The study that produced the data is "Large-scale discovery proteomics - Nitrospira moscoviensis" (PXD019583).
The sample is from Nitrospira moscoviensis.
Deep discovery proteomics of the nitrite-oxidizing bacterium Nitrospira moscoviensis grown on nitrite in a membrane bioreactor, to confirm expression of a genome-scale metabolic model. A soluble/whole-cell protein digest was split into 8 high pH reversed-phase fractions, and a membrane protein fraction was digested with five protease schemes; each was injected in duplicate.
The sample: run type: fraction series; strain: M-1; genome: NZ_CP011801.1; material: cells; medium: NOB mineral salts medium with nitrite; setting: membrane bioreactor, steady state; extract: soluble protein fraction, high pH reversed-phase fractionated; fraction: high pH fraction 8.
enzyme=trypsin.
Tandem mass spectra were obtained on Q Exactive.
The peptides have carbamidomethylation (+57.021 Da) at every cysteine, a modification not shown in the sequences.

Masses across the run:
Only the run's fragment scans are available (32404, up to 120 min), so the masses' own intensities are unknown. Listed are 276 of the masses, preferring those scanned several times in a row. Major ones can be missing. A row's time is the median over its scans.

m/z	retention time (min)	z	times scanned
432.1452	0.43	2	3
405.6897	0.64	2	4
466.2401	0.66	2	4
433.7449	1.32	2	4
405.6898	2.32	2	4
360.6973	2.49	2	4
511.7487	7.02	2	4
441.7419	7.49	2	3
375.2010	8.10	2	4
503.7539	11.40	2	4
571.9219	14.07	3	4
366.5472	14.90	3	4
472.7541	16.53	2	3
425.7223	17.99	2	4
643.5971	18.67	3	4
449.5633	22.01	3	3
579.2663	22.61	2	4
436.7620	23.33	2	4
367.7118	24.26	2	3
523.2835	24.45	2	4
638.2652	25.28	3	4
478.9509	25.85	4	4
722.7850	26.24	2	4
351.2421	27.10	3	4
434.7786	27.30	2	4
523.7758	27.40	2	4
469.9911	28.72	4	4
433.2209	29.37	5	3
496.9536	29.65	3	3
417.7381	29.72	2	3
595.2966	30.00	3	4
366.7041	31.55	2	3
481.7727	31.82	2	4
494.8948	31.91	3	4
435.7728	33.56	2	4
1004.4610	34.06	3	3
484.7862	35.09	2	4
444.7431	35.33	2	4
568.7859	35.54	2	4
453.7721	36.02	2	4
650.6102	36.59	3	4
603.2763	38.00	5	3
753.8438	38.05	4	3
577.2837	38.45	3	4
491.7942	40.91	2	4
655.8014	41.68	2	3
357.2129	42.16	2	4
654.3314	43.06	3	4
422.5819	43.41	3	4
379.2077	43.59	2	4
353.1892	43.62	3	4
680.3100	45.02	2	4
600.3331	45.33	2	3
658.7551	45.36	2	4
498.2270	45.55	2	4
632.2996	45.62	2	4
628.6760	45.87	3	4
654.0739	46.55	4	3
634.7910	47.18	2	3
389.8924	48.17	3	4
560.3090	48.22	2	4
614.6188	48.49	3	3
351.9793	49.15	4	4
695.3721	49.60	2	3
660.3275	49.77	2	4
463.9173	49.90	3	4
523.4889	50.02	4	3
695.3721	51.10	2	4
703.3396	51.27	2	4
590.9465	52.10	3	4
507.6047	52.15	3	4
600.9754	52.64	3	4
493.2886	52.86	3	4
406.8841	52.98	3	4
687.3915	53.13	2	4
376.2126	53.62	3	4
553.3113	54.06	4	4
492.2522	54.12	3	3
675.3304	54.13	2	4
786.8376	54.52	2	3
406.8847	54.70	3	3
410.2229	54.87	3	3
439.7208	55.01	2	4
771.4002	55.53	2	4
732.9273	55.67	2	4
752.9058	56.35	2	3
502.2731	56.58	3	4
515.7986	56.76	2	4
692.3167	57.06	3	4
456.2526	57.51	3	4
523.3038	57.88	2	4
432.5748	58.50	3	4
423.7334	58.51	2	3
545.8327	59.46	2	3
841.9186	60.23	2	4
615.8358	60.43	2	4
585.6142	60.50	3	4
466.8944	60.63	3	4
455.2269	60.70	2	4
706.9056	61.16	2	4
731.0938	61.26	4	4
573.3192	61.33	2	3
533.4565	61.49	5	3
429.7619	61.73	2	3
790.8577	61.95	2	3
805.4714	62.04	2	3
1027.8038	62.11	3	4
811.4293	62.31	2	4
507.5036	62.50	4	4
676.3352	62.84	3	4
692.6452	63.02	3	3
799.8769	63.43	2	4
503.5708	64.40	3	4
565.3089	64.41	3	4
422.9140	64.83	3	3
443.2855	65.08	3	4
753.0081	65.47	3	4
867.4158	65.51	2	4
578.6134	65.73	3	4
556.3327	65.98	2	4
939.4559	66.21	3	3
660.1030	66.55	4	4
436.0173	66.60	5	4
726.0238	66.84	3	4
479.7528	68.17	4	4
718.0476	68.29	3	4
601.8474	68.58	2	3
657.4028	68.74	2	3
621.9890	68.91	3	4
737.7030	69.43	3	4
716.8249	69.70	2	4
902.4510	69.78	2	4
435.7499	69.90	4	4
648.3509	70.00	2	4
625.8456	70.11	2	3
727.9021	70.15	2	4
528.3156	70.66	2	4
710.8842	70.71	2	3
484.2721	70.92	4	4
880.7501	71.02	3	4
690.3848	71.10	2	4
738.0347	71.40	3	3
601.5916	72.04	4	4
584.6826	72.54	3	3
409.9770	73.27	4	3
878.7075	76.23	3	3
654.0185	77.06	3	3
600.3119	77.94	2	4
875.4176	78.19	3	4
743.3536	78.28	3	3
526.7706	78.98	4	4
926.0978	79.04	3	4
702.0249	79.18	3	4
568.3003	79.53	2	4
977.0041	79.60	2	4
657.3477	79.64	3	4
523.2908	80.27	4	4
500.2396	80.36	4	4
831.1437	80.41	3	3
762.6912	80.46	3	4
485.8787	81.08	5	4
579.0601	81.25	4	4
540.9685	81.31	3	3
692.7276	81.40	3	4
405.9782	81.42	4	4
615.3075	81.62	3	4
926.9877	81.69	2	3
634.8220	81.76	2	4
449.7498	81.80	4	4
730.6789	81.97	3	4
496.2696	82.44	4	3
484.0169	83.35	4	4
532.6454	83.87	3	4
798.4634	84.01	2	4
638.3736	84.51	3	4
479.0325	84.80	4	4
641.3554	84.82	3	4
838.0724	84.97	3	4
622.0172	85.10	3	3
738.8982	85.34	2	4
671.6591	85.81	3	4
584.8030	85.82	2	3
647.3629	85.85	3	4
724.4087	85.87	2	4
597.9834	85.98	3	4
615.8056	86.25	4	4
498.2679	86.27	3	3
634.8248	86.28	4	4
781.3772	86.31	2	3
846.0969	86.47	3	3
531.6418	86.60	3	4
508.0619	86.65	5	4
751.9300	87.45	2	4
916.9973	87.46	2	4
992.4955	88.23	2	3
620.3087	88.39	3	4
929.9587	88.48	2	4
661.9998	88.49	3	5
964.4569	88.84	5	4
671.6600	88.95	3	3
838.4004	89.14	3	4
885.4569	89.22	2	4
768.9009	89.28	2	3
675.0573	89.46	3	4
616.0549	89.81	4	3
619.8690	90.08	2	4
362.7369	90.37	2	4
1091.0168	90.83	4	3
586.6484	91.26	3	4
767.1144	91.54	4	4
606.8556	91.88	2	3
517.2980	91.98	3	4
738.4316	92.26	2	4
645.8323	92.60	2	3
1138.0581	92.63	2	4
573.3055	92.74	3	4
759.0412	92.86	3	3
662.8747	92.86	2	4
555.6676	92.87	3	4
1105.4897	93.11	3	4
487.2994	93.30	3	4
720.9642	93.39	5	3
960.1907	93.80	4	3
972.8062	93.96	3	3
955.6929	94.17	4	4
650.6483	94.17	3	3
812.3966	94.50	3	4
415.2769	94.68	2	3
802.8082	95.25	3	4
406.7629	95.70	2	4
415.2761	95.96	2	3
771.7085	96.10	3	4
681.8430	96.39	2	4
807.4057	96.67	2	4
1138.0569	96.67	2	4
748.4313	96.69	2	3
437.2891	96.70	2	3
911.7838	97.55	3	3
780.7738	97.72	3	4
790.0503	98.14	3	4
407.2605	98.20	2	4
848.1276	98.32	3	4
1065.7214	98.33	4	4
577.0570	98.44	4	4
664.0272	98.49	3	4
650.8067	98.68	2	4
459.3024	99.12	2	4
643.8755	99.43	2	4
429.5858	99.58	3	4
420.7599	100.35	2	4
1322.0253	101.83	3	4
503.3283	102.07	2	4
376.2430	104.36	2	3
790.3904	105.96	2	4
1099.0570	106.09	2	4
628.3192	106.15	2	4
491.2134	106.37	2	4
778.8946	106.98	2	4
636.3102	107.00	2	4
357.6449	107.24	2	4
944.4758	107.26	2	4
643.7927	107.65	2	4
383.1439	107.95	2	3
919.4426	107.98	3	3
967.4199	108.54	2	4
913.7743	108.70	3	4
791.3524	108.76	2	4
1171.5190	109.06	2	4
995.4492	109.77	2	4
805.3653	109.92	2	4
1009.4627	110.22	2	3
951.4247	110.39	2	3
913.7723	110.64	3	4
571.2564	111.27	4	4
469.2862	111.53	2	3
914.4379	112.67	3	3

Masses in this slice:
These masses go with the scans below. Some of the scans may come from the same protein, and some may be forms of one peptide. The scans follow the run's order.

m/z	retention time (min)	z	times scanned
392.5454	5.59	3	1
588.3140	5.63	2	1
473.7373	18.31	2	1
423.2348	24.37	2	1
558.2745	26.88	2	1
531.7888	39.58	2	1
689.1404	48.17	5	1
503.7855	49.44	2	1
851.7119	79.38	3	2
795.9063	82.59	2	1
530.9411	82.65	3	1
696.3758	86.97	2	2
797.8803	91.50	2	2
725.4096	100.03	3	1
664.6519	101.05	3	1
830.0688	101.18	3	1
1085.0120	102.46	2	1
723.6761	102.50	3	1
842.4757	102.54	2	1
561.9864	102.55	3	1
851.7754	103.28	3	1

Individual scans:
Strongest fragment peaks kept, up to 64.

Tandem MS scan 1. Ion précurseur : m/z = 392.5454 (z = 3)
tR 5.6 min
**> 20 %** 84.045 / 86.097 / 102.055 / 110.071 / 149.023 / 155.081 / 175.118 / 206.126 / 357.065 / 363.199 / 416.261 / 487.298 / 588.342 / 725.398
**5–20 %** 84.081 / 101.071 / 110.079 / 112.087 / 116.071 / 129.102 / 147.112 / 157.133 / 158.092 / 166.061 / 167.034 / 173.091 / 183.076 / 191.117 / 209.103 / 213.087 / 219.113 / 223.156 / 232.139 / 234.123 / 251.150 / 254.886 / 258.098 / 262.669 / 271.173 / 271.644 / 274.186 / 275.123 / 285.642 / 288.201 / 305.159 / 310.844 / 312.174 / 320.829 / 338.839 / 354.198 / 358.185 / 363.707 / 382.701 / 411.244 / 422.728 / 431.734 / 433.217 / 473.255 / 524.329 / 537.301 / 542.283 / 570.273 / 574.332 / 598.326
What each peak is: 175.118 = y1 | 288.201 = y2 | 416.261 = y3 | 487.298 = y4 | 588.342 = y5 | 725.398 = y6 | 363.199 = y6^2+ | 431.734 = y7^2+ | 158.092 = y1-17 | 271.173 = y2-17 | 354.198 = y6-18^2+ | 422.728 = y7-18^2+ | 183.076 = b2-18 | 433.217 = b4-18 | 570.273 = b5-18 | 285.642 = b5-18^2+ | 102.055 = a1 | 173.091 = a2 | 223.156 = int IH-28 | 251.150 = int IH | 275.123 = int HH | 84.045 = imm. E-18 | 86.097 = imm. L/I | 101.071 = imm. Q | 110.071 = imm. H | 112.087 = imm. R-17
ID: EAIHHTAQIR, probability 99%
Source protein: Three-Cys-motif partner protein TcmP (NITMOv2_3048, A0A0K2GFT0)

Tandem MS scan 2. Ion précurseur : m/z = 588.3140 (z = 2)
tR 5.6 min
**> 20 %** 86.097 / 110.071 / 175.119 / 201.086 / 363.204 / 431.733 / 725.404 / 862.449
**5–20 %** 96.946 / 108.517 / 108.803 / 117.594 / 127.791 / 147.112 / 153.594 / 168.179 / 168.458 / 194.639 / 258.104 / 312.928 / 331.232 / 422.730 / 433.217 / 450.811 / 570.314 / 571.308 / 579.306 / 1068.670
Same neutral mass as scan 1, at another charge and at about the same time. Shared peaks include scan 1's y1, y6, y6^2+ and y7^2+.
What each peak is: 175.119 = y1 | 725.404 = y6 | 363.204 = y6^2+ | 862.449 = y7 | 431.733 = y7^2+ | 201.086 = b2 | 571.308 = y5-17 | 422.730 = y7-18^2+ | 433.217 = b4-18 | 579.306 = p-18^2+ | 86.097 = imm. L/I | 110.071 = imm. H
ID: EAIHHTAQIR, probability 90%
Source protein: Three-Cys-motif partner protein TcmP (NITMOv2_3048, A0A0K2GFT0)

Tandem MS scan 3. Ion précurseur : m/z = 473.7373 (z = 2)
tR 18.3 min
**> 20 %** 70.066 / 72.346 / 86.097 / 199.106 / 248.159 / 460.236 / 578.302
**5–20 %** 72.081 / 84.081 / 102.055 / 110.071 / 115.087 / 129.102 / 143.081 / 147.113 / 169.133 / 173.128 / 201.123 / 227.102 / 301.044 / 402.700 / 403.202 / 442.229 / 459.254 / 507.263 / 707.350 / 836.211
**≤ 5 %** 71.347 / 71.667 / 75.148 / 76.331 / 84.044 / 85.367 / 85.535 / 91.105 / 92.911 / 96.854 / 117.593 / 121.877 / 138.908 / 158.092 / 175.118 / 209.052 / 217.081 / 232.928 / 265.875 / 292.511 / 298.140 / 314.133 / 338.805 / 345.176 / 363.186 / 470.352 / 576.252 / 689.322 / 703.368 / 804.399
What each peak is: 175.118 = y1 | 507.263 = y4 | 578.302 = y5 | 707.350 = y6 | 804.399 = y7 | 402.700 = y7^2+ | 143.081 = b2 | 158.092 = y1-17 | 345.176 = y6-18^2+ | 115.087 = a2 | 298.140 = int APE | 70.066 = imm. P | 84.044 = imm. E-18 | 102.055 = imm. E | 403.202 = y7^2+ 13C
ID: AAPEAFQGR, probability 99%
Source protein: Putative Outer membrane lipoprotein Slp (NITMOv2_0556, A0A0K2G8S3)

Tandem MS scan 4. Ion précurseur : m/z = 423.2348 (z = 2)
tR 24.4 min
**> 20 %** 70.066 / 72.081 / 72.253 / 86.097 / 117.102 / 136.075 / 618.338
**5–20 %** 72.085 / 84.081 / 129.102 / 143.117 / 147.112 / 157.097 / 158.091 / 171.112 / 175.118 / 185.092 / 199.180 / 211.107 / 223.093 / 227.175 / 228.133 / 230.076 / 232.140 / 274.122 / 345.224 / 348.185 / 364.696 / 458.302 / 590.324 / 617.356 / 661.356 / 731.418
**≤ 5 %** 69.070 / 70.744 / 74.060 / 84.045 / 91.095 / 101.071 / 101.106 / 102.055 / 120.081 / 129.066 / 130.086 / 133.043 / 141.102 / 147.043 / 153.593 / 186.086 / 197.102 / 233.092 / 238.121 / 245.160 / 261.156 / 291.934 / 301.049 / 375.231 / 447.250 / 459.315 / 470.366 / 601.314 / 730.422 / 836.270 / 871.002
What each peak is: 175.118 = y1 | 232.140 = y2 | 345.224 = y3 | 458.302 = y4 | 618.338 = y5 | 228.133 = b2 | 158.091 = y1-17 | 601.314 = y5-17 | 211.107 = b2-17 | 143.117 = int LG-28 | 171.112 = int LG | 199.180 = int LL-28 | 227.175 = int LL | 274.122 = int CL | 72.081 = imm. V | 84.045 = imm. Q-17 | 86.097 = imm. L/I | 101.071 = imm. Q | 133.043 = imm. C(cam)
ID: VQCLLGR, probability 99%
Source protein: Three-Cys-motif partner protein TcmP (NITMOv2_3048, A0A0K2GFT0)

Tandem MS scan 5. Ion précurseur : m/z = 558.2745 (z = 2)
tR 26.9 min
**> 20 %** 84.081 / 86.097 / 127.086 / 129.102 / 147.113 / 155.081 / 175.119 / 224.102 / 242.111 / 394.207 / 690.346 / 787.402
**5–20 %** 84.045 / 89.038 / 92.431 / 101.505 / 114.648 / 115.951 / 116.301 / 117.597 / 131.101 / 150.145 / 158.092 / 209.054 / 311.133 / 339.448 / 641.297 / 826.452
What each peak is: 147.113 = y1 | 690.346 = y6 | 787.402 = y7 | 394.207 = y7^2+ | 155.081 = b2 | 242.111 = b3 | 129.102 = y1-18 | 224.102 = b3-18 | 311.133 = b4-18 | 127.086 = a2 | 641.297 = int PSGNWV | 84.081 = imm. K-17
ID: GPSSPSGNWVK, probability 99%
Source protein: Uncharacterized protein (NITMOv2_2883, A0A0K2GEK4)

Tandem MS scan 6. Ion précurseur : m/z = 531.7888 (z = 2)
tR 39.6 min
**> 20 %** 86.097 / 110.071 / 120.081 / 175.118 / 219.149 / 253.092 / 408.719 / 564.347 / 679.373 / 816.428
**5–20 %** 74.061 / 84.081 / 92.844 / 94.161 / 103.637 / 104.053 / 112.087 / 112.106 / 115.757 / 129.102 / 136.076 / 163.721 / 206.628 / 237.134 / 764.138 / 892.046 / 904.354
What each peak is: 175.118 = y1 | 564.347 = y4 | 679.373 = y5 | 816.428 = y6 | 408.719 = y6^2+ | 219.149 = a2 | 237.134 = int VH | 253.092 = int HD | 86.097 = imm. L/I | 110.071 = imm. H | 112.087 = imm. R-17 | 120.081 = imm. F | 136.076 = imm. Y
ID: FVHDLYLR, probability 99%
Source protein: Three-Cys-motif partner protein TcmP (NITMOv2_3048, A0A0K2GFT0)

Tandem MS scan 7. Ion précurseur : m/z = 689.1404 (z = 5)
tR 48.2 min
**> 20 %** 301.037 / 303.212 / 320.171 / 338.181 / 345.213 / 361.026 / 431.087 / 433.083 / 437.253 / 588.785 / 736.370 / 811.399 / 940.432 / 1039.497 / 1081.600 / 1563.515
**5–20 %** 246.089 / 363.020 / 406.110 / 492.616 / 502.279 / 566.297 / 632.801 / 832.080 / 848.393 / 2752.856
What each peak is: none
ID: not identified

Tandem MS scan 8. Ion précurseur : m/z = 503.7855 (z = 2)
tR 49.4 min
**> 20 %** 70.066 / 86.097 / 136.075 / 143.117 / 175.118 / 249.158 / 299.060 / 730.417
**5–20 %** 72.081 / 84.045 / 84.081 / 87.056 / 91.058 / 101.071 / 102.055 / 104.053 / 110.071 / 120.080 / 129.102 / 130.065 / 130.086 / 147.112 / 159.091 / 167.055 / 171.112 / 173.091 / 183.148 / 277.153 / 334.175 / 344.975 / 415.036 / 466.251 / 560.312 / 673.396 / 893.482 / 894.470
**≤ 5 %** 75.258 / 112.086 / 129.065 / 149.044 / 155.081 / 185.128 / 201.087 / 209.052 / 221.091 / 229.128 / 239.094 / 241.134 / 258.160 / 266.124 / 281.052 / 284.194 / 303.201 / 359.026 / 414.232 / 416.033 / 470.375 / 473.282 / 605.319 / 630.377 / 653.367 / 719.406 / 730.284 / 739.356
What each peak is: 175.118 = y1 | 473.282 = y4 | 560.312 = y5 | 673.396 = y6 | 730.417 = y7 | 893.482 = y8 | 277.153 = b2 | 334.175 = b3 | 229.128 = y2-17 | 249.158 = a2 | 143.117 = int GL-28 | 171.112 = int GL | 185.128 = int IA | 221.091 = int YG | 86.097 = imm. L/I | 87.056 = imm. N | 112.086 = imm. R-17 | 136.075 = imm. Y
ID: LYGLSNIAR, probability 99%
Source protein: ABC-type transport system, ATP-binding component (NITMOv2_3673, A0A0K2GGH9)

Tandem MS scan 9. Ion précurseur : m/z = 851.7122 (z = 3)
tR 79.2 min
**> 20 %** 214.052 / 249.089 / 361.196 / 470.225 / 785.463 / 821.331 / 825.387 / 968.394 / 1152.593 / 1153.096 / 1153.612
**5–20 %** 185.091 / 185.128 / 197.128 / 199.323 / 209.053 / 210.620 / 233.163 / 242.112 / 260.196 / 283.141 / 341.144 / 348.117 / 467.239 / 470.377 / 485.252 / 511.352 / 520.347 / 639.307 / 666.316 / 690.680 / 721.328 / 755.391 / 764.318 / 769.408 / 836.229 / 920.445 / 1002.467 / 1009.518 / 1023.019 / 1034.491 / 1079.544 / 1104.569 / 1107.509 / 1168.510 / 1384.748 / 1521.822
What each peak is: 361.196 = y2 | 764.318 = y5 | 821.331 = y6 | 968.394 = y7 | 1168.510 = y9 | 485.252 = b4 | 825.387 = b7 | 1107.509 = b10 | 467.239 = b4-18 | 233.163 = a2 | 283.141 = int PAN | 341.144 = int PDQ
ID: FLSHPDQPANYDSLFGCQDWR, probability 90%
Source protein: Three-Cys-motif partner protein TcmP (NITMOv2_3048, A0A0K2GFT0)

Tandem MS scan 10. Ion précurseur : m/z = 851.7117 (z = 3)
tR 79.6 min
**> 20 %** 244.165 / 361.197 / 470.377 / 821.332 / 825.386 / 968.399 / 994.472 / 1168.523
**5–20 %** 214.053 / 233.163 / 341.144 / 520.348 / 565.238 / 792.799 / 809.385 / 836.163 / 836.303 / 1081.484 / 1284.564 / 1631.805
Same precursor as scan 9 and at about the same time. The peaks in common include scan 9's b7, y2, y6, y7 and y9.
What each peak is: 361.197 = y2 | 821.332 = y6 | 968.399 = y7 | 1081.484 = y8 | 1168.523 = y9 | 825.386 = b7 | 233.163 = a2 | 341.144 = int PDQ
ID: FLSHPDQPANYDSLFGCQDWR, probability 90%
Source protein: Three-Cys-motif partner protein TcmP (NITMOv2_3048, A0A0K2GFT0)

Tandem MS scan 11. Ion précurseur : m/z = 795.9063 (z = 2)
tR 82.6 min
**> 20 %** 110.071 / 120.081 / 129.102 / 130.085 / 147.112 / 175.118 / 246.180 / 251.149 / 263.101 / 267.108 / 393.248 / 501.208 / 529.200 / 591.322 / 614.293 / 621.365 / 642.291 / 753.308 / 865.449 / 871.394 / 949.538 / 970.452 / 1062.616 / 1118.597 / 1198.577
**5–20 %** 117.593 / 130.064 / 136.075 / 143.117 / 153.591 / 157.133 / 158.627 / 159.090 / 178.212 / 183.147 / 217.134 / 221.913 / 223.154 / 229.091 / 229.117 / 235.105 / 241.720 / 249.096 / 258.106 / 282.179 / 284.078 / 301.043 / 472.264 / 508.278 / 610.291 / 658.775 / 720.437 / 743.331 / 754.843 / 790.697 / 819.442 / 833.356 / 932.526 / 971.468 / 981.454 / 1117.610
What each peak is: 147.112 = y1 | 246.180 = y2 | 393.248 = y3 | 508.278 = y4 | 621.365 = y5 | 720.437 = y6 | 949.538 = y8 | 1062.616 = y9 | 263.101 = b2 | 529.200 = b4 | 642.291 = b5 | 743.331 = b6 | 871.394 = b7 | 970.452 = b8 | 1198.577 = b10 | 129.102 = y1-18 | 130.085 = y1-17 | 932.526 = y8-17 | 235.105 = a2 | 501.208 = a4 | 614.293 = a5 | 223.154 = int HL-28 | 229.117 = int LD | 249.096 = int EH-18 | 251.149 = int HL | 267.108 = int EH | 110.071 = imm. H | 120.081 = imm. F
ID: FDEHLTQVLDFVK, probability 99%
Source protein: Three-Cys-motif partner protein TcmP (NITMOv2_3048, A0A0K2GFT0)

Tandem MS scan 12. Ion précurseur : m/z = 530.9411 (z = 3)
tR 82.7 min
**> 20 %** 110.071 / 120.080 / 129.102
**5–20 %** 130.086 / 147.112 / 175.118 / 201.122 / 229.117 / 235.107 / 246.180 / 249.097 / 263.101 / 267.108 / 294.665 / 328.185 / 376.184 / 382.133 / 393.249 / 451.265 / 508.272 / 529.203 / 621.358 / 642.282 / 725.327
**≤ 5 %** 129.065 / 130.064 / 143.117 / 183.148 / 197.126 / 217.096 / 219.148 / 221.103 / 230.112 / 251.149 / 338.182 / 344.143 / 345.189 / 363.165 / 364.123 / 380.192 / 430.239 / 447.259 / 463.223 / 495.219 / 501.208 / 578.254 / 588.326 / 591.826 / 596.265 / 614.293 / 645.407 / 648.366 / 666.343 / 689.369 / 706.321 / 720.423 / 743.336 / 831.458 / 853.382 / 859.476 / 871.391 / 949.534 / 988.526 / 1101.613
The same neutral mass as scan 11, in a different charge state and at about the same time. Shared peaks include that scan's b7, y1, y2, y3, y4, y5, y6 and y8.
What each peak is: 147.112 = y1 | 246.180 = y2 | 393.249 = y3 | 197.126 = y3^2+ | 508.272 = y4 | 621.358 = y5 | 720.423 = y6 | 949.534 = y8 | 263.101 = b2 | 529.203 = b4 | 642.282 = b5 | 743.336 = b6 | 871.391 = b7 | 129.102 = y1-18 | 130.086 = y1-17 | 831.458 = y7-17 | 591.826 = y10-17^2+ | 725.327 = b6-18 | 363.165 = b6-18^2+ | 853.382 = b7-18 | 235.107 = a2 | 501.208 = a4 | 614.293 = a5 | 201.122 = int LD-28 | 229.117 = int LD | 230.112 = int TQ | 249.097 = int EH-18 | 251.149 = int HL | 267.108 = int EH | 328.185 = int VLD | 364.123 = int DEH-18 | 376.184 = int LDF | 380.192 = int EHL | 382.133 = int DEH | 495.219 = int DEHL | 110.071 = imm. H | 120.080 = imm. F
ID: FDEHLTQVLDFVK, probability 99%
Source protein: Three-Cys-motif partner protein TcmP (NITMOv2_3048, A0A0K2GFT0)
Further peaks fit a co-eluting peptide: KVDLDLAHQIEGLTHLYR (4+, m/z 531.04): 175.118 = y1 | 338.182 = y2 | 451.265 = y3 | 588.326 = y4 | 689.369 = y5 | 859.476 = y7

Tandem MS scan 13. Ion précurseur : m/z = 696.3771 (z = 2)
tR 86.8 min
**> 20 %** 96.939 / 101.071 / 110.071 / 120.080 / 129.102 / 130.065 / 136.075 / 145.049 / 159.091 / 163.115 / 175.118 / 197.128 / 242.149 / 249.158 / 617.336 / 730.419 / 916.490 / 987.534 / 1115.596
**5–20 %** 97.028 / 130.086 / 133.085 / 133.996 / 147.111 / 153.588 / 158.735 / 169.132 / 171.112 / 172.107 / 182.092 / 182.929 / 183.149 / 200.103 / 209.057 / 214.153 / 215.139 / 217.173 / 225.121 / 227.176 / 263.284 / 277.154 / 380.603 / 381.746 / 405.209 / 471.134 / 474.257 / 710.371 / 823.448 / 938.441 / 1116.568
What each peak is: 175.118 = y1 | 617.336 = y5 | 730.419 = y6 | 916.490 = y7 | 987.534 = y8 | 1115.596 = y9 | 277.154 = b2 | 405.209 = b3 | 1116.568 = b9 | 249.158 = a2 | 214.153 = int LQ-28 | 242.149 = int LQ | 101.071 = imm. Q | 136.075 = imm. Y | 159.091 = imm. W
ID: YLQAWLPIMTR, probability 99%
Source protein: Three-Cys-motif partner protein TcmP (NITMOv2_3048, A0A0K2GFT0)

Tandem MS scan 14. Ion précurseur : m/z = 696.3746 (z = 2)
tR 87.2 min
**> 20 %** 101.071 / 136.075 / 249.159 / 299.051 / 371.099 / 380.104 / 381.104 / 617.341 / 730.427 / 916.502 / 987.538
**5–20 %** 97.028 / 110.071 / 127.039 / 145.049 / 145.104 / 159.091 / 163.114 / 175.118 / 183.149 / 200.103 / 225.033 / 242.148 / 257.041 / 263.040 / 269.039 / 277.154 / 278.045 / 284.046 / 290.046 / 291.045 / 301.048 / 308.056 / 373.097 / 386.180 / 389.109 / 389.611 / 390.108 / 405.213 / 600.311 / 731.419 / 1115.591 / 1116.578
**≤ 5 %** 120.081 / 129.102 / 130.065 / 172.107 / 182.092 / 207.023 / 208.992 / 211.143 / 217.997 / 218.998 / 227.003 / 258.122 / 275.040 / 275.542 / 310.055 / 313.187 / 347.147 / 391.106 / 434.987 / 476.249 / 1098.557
Same precursor as scan 13 and at about the same time. Shared peaks include scan 13's b3, b9, y1, y5, y6, y7, y8 and y9.
What each peak is: 175.118 = y1 | 617.341 = y5 | 730.427 = y6 | 916.502 = y7 | 987.538 = y8 | 1115.591 = y9 | 277.154 = b2 | 405.213 = b3 | 476.249 = b4 | 1116.578 = b9 | 600.311 = y5-17 | 249.159 = a2 | 313.187 = int LQA | 386.180 = int QAW | 101.071 = imm. Q | 136.075 = imm. Y | 159.091 = imm. W
ID: YLQAWLPIMTR, probability 99%
Source protein: Three-Cys-motif partner protein TcmP (NITMOv2_3048, A0A0K2GFT0)

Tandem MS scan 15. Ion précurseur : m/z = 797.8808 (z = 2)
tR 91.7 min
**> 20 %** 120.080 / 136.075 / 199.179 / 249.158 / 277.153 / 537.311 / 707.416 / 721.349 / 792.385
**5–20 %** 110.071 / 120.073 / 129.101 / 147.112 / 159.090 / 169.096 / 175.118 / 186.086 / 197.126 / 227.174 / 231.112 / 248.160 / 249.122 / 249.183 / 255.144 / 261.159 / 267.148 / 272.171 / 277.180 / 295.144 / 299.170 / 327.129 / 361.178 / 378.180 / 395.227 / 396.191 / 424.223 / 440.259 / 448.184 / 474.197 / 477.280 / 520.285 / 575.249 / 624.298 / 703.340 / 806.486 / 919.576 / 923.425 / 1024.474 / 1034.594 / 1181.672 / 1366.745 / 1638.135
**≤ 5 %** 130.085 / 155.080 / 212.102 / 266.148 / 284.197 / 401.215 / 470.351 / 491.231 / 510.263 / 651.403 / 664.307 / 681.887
What each peak is: 147.112 = y1 | 248.160 = y2 | 395.227 = y3 | 624.298 = y6 | 721.349 = y7 | 361.178 = y7^2+ | 792.385 = y8 | 923.425 = y9 | 1024.474 = y10 | 277.153 = b2 | 424.223 = b3 | 129.101 = y1-18 | 130.085 = y1-17 | 703.340 = y7-18 | 249.158 = a2 | 155.080 = int PG | 169.096 = int AP | 212.102 = int PGG | 231.112 = int FT-18 | 249.122 = int FT | 261.159 = int LF | 267.148 = int FF-28 | 295.144 = int FF | 327.129 = int PGGD | 378.180 = int FFT-18 | 396.191 = int FFT | 474.197 = int PGGDF | 120.080 = imm. F | 136.075 = imm. Y
ID: YLFFTMAPGGDFTK, probability 99%
Source protein: Dyp-type peroxidase (NITMOv2_0083, A0A0K2G6G9)
Further peaks fit a co-eluting peptide: LLGQFDLVGIPPAPR (2+, m/z 796.96): 175.118 = y1 | 227.174 = b2 | 272.171 = y2 | 284.197 = b3 | 440.259 = y4 | 537.311 = y5 | 707.416 = y7 | 806.486 = y8 | 919.576 = y9 | 1034.594 = y10 | 1366.745 = y13

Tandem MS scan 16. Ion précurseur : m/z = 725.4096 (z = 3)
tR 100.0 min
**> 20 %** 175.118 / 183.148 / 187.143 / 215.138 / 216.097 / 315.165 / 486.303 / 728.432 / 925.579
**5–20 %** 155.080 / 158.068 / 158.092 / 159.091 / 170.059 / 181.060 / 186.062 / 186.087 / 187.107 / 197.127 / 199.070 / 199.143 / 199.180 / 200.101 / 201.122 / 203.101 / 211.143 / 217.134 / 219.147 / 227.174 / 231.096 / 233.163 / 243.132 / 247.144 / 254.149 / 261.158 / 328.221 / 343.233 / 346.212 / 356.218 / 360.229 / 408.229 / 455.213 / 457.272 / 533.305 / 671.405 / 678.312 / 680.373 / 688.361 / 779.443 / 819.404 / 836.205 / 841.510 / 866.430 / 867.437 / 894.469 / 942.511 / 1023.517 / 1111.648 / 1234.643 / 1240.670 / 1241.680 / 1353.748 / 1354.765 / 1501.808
What each peak is: 925.579 = y8 | 1111.648 = y10 | 1240.670 = y11 | 1353.748 = y12 | 216.097 = b2 | 315.165 = b3 | 199.070 = b2-17 | 346.212 = int VVF | 360.229 = int VFL | 408.229 = int FLF | 1241.680 = y11 13C
ID: SQVVFLFIEADPARLEVLK, probability 90%
Source protein: Three-Cys-motif partner protein TcmP (NITMOv2_3048, A0A0K2GFT0)

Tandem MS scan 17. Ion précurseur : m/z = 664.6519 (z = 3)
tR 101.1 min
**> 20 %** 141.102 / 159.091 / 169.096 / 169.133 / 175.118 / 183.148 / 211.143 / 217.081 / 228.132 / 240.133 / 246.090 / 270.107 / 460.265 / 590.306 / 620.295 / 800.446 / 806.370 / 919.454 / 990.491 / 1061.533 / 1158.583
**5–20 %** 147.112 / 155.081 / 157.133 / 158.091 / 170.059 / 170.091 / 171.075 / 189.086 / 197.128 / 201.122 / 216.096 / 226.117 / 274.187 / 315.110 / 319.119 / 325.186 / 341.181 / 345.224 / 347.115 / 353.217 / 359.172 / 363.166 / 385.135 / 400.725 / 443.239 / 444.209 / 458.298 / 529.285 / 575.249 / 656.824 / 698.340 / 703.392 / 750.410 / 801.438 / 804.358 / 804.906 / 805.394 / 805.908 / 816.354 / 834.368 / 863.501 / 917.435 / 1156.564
What each peak is: 175.118 = y1 | 274.187 = y2 | 460.265 = y3 | 620.295 = y4 | 806.370 = y5 | 919.454 = y6 | 990.491 = y7 | 1061.533 = y8 | 1158.583 = y9 | 217.081 = b2 | 444.209 = b4 | 575.249 = b5 | 834.368 = b8 | 158.091 = y1-17 | 443.239 = y3-17 | 656.824 = y11-18^2+ | 816.354 = b8-18 | 189.086 = a2 | 141.102 = int PA-28 | 169.096 = int PA | 228.132 = int IN | 240.133 = int PAA | 246.090 = int NM | 319.119 = int WC-28 | 341.181 = int ATPA | 347.115 = int WC | 353.217 = int PAAL | 359.172 = int INM | 159.091 = imm. W
ID: TDINMSATPAALWCWVR, probability 99%
Source protein: Dyp-type peroxidase (NITMOv2_0083, A0A0K2G6G9)

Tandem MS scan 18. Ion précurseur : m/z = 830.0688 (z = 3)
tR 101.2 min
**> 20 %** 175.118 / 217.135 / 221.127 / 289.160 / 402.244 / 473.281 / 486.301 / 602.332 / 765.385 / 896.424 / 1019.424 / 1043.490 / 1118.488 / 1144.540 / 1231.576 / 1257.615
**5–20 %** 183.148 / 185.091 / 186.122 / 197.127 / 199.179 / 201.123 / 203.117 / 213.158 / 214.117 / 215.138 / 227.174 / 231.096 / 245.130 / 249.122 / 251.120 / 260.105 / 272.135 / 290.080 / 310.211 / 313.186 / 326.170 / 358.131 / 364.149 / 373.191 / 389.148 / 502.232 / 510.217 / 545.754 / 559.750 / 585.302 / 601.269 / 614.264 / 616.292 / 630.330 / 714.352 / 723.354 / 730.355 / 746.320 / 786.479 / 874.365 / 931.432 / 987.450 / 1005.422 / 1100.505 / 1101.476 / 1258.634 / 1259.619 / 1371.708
What each peak is: 175.118 = y1 | 289.160 = y2 | 402.244 = y3 | 473.281 = y4 | 765.385 = y6 | 896.424 = y7 | 1043.490 = y8 | 1144.540 = y9 | 1257.615 = y10 | 245.130 = b2 | 373.191 = b3 | 730.355 = b6 | 1019.424 = b8 | 510.217 = b8^2+ | 1118.488 = b9 | 559.750 = b9^2+ | 1231.576 = b10 | 616.292 = b10^2+ | 723.354 = b12^2+ | 272.135 = y2-17 | 585.302 = y5-17 | 1101.476 = b9-17 | 714.352 = b12-18^2+ | 217.135 = a2 | 197.127 = int IT-18 | 199.179 = int LI-28 | 213.158 = int VL | 215.138 = int IT | 221.127 = int TF-28 | 227.174 = int LI | 249.122 = int TF | 260.105 = int MQ | 290.080 = int CE | 358.131 = int QND | 364.149 = int YEA | 389.148 = int CEV | 502.232 = int CEVL
ID: LMQNDKCEVLITFMYEAINR, probability 99%
Source protein: Three-Cys-motif partner protein TcmP (NITMOv2_3048, A0A0K2GFT0)

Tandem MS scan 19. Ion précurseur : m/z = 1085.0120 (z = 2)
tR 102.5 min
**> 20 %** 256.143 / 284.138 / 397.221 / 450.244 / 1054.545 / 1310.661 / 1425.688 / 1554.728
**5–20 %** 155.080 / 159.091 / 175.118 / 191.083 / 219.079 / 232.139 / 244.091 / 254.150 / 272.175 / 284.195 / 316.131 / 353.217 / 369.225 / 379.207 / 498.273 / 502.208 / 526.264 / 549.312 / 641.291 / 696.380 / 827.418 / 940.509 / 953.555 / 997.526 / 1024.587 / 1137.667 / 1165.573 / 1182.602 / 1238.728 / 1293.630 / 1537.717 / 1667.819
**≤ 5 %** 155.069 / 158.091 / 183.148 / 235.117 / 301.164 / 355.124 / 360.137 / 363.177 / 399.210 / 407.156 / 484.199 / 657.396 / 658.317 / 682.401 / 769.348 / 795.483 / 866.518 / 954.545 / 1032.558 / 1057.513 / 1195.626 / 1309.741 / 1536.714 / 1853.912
What each peak is: 175.118 = y1 | 232.139 = y2 | 379.207 = y3 | 450.244 = y4 | 549.312 = y5 | 696.380 = y6 | 827.418 = y7 | 940.509 = y8 | 997.526 = y9 | 1054.545 = y10 | 1182.602 = y11 | 1310.661 = y12 | 1425.688 = y13 | 1554.728 = y14 | 1667.819 = y15 | 219.079 = b2 | 316.131 = b3 | 502.208 = b4 | 158.091 = y1-17 | 1165.573 = y11-17 | 1293.630 = y12-17 | 1536.714 = y14-18 | 1537.717 = y14-17 | 769.348 = y14-17^2+ | 484.199 = b4-18 | 191.083 = a2 | 244.091 = int DQ | 256.143 = int PW-28 | 284.138 = int PW | 397.221 = int PWI | 526.264 = int PWIE | 641.291 = int PWIED | 159.091 = imm. W
ID: SMPWIEDQQGGLMFVAFGR, probability 99%
Source protein: Dyp-type peroxidase (NITMOv2_0083, A0A0K2G6G9)

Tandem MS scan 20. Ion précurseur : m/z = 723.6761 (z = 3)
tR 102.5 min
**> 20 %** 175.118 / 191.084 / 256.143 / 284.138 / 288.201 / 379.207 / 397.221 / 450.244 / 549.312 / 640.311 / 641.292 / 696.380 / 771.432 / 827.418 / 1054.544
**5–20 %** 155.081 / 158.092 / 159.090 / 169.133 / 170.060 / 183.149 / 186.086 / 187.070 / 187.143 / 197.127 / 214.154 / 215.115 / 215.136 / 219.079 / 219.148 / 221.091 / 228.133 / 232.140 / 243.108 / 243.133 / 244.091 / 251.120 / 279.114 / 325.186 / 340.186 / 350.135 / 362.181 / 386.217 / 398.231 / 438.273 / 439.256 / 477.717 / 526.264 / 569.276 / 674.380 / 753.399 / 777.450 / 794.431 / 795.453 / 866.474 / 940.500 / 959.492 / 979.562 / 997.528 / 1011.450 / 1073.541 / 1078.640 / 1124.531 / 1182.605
The same neutral mass as scan 19, in a different charge state and at about the same time. The peaks in common include that scan's y4, y5, y6, y7, y8, y9, y10 and y11.
What each peak is: 175.118 = y1 | 232.140 = y2 | 379.207 = y3 | 450.244 = y4 | 549.312 = y5 | 696.380 = y6 | 827.418 = y7 | 940.500 = y8 | 997.528 = y9 | 1054.544 = y10 | 1182.605 = y11 | 219.079 = b2 | 158.092 = y1-17 | 215.115 = y2-17 | 362.181 = y3-17 | 191.084 = a2 | 186.086 = int QG | 215.136 = int IE-28 | 228.133 = int GGL | 243.108 = int QGG | 243.133 = int IE | 244.091 = int DQ | 251.120 = int MF-28 | 256.143 = int PW-28 | 279.114 = int MF | 284.138 = int PW | 397.221 = int PWI | 526.264 = int PWIE | 641.292 = int PWIED | 159.090 = imm. W
ID: SMPWIEDQQGGLMFVAFGR, probability 99%
Source protein: Dyp-type peroxidase (NITMOv2_0083, A0A0K2G6G9)
Further peaks fit a co-eluting peptide: YGEITIGENIVLIIAGAEHR (3+, m/z 723.39): 221.091 = b2 | 350.135 = b3 | 569.276 = y5 | 640.311 = y6 | 753.399 = y7 | 866.474 = y8 | 979.562 = y9

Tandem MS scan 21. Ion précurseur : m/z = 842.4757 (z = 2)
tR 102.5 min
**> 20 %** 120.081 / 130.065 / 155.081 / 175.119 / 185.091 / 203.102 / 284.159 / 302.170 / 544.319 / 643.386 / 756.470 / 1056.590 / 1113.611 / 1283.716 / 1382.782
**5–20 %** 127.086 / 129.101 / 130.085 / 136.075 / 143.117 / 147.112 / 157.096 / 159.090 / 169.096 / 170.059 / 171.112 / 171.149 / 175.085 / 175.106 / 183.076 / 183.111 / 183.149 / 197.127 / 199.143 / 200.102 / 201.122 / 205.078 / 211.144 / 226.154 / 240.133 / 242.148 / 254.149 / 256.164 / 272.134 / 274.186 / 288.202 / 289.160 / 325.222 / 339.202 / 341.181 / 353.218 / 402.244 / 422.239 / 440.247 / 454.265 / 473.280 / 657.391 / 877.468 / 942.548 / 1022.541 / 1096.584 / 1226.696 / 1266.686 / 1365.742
What each peak is: 175.119 = y1 | 289.160 = y2 | 402.244 = y3 | 473.280 = y4 | 544.319 = y5 | 643.386 = y6 | 756.470 = y7 | 942.548 = y8 | 1056.590 = y9 | 1113.611 = y10 | 1226.696 = y11 | 1283.716 = y12 | 1382.782 = y13 | 203.102 = b2 | 302.170 = b3 | 272.134 = y2-17 | 1096.584 = y10-17 | 1266.686 = y12-17 | 185.091 = b2-18 | 284.159 = b3-18 | 440.247 = b5-18 | 175.106 = a2 | 129.101 = int VG-28 | 143.117 = int GI-28 | 157.096 = int VG | 171.112 = int GI | 171.149 = int VV-28 | 183.111 = int TV-18 | 199.143 = int VV | 201.122 = int TV | 242.148 = int VAA | 256.164 = int VVG | 159.090 = imm. W
ID: TTVVGIGNWLVAALNR, probability 99%
Source protein: Dyp-type peroxidase (NITMOv2_0083, A0A0K2G6G9)

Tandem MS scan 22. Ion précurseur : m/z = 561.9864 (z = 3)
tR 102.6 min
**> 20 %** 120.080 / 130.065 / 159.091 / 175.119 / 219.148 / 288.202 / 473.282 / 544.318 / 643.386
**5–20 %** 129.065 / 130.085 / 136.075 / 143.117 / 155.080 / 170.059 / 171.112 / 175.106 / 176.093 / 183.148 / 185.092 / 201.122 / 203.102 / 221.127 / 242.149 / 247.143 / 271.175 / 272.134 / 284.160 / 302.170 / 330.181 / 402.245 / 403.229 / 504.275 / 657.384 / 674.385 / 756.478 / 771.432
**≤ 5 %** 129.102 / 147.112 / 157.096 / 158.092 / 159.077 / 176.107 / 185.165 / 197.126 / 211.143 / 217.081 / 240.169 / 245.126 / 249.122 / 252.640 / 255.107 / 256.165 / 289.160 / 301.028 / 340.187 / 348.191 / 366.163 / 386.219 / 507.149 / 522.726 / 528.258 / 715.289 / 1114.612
Same neutral mass as scan 21, at another charge and at about the same time. Shared peaks include scan 21's b2, b3, y1, y2, y3, y4, y5 and y6.
What each peak is: 175.119 = y1 | 289.160 = y2 | 402.245 = y3 | 473.282 = y4 | 544.318 = y5 | 643.386 = y6 | 203.102 = b2 | 302.170 = b3 | 158.092 = y1-17 | 272.134 = y2-17 | 185.092 = b2-18 | 284.160 = b3-18 | 175.106 = a2 | 242.149 = int VAA | 256.165 = int VVG | 159.091 = imm. W
ID: TTVVGIGNWLVAALNR, probability 99%
Source protein: Dyp-type peroxidase (NITMOv2_0083, A0A0K2G6G9)

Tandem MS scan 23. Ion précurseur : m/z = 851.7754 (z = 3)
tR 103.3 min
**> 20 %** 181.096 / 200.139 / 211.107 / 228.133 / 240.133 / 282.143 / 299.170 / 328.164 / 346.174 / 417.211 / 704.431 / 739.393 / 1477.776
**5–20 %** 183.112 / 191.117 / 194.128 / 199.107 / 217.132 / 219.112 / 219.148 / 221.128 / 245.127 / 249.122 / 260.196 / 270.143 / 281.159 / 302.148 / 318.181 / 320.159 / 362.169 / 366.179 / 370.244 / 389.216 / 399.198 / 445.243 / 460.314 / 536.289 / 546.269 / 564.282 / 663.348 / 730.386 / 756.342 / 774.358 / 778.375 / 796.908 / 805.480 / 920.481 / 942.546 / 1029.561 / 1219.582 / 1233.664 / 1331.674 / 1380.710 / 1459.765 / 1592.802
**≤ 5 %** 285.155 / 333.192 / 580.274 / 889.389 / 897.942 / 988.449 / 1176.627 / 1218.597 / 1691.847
What each peak is: 260.196 = y2 | 460.314 = y4 | 704.431 = y6 | 805.480 = y7 | 942.546 = y8 | 1029.561 = y9 | 1176.627 = y10 | 1233.664 = y11 | 1380.710 = y12 | 1477.776 = y13 | 739.393 = y13^2+ | 1592.802 = y14 | 796.908 = y14^2+ | 1691.847 = y15 | 228.133 = b2 | 299.170 = b3 | 1459.765 = y13-18 | 730.386 = y13-18^2+ | 211.107 = b2-17 | 281.159 = b3-18 | 282.143 = b3-17 | 200.139 = a2 | 181.096 = int PT-18 | 191.117 = int FA-28 | 199.107 = int PT | 217.132 = int PF-28 | 219.112 = int FA | 221.128 = int TF-28 | 245.127 = int PF | 249.122 = int TF | 270.143 = int APT | 302.148 = int PFG | 318.181 = int AFV | 320.159 = int TFA | 328.164 = int PTF-18 | 346.174 = int PTF | 362.169 = int FVD | 366.179 = int FAF | 417.211 = int APTF | 445.243 = int PFSL | 564.282 = int PTFAF | 663.348 = int PTFAFV
ID: NLAPTFAFVDPFGFSHTPFSLIK, probability 99%
Source protein: Three-Cys-motif partner protein TcmP (NITMOv2_3048, A0A0K2GFT0)

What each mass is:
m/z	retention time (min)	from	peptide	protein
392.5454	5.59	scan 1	EAIHHTAQIR	Three-Cys-motif partner protein TcmP (A0A0K2GFT0)
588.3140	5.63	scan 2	EAIHHTAQIR	Three-Cys-motif partner protein TcmP (A0A0K2GFT0)
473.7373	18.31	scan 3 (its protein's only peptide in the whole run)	AAPEAFQGR	Putative Outer membrane lipoprotein Slp (A0A0K2G8S3) (rests on one peptide)
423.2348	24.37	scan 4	VQCLLGR	Three-Cys-motif partner protein TcmP (A0A0K2GFT0)
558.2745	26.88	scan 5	GPSSPSGNWVK	Uncharacterized protein (A0A0K2GEK4)
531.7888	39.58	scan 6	FVHDLYLR	Three-Cys-motif partner protein TcmP (A0A0K2GFT0)
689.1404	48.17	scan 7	no label	-
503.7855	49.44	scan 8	LYGLSNIAR	ABC-type transport system, ATP-binding component (A0A0K2GGH9)
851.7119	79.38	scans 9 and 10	FLSHPDQPANYDSLFGCQDWR	Three-Cys-motif partner protein TcmP (A0A0K2GFT0)
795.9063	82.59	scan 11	FDEHLTQVLDFVK	Three-Cys-motif partner protein TcmP (A0A0K2GFT0)
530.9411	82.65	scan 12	FDEHLTQVLDFVK	Three-Cys-motif partner protein TcmP (A0A0K2GFT0)
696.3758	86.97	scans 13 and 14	YLQAWLPIMTR	Three-Cys-motif partner protein TcmP (A0A0K2GFT0)
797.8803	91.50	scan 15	YLFFTMAPGGDFTK	Dyp-type peroxidase (A0A0K2G6G9)
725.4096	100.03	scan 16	SQVVFLFIEADPARLEVLK	Three-Cys-motif partner protein TcmP (A0A0K2GFT0)
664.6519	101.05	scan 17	TDINMSATPAALWCWVR	Dyp-type peroxidase (A0A0K2G6G9)
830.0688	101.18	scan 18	LMQNDKCEVLITFMYEAINR	Three-Cys-motif partner protein TcmP (A0A0K2GFT0)
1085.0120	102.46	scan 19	SMPWIEDQQGGLMFVAFGR	Dyp-type peroxidase (A0A0K2G6G9)
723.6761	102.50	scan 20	SMPWIEDQQGGLMFVAFGR	Dyp-type peroxidase (A0A0K2G6G9)
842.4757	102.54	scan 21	TTVVGIGNWLVAALNR	Dyp-type peroxidase (A0A0K2G6G9)
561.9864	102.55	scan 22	TTVVGIGNWLVAALNR	Dyp-type peroxidase (A0A0K2G6G9)
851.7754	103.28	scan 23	NLAPTFAFVDPFGFSHTPFSLIK	Three-Cys-motif partner protein TcmP (A0A0K2GFT0)

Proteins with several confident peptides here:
- Scans 1, 2, 4, 6, 9, 10, 11, 12, 13, 14, 16, 18 and 23: 9 peptides of Three-Cys-motif partner protein TcmP (NITMOv2_3048, A0A0K2GFT0). These scans cover residues 24-34, 65-93, 107-126, 131-153, 155-195 and 209-216 of its 364 residues.
- Scans 15, 17, 19, 20, 21 and 22: 4 peptides of Dyp-type peroxidase (NITMOv2_0083, A0A0K2G6G9). These scans cover residues 18-31, 44-59, 73-89 and 223-241 of its 294 residues.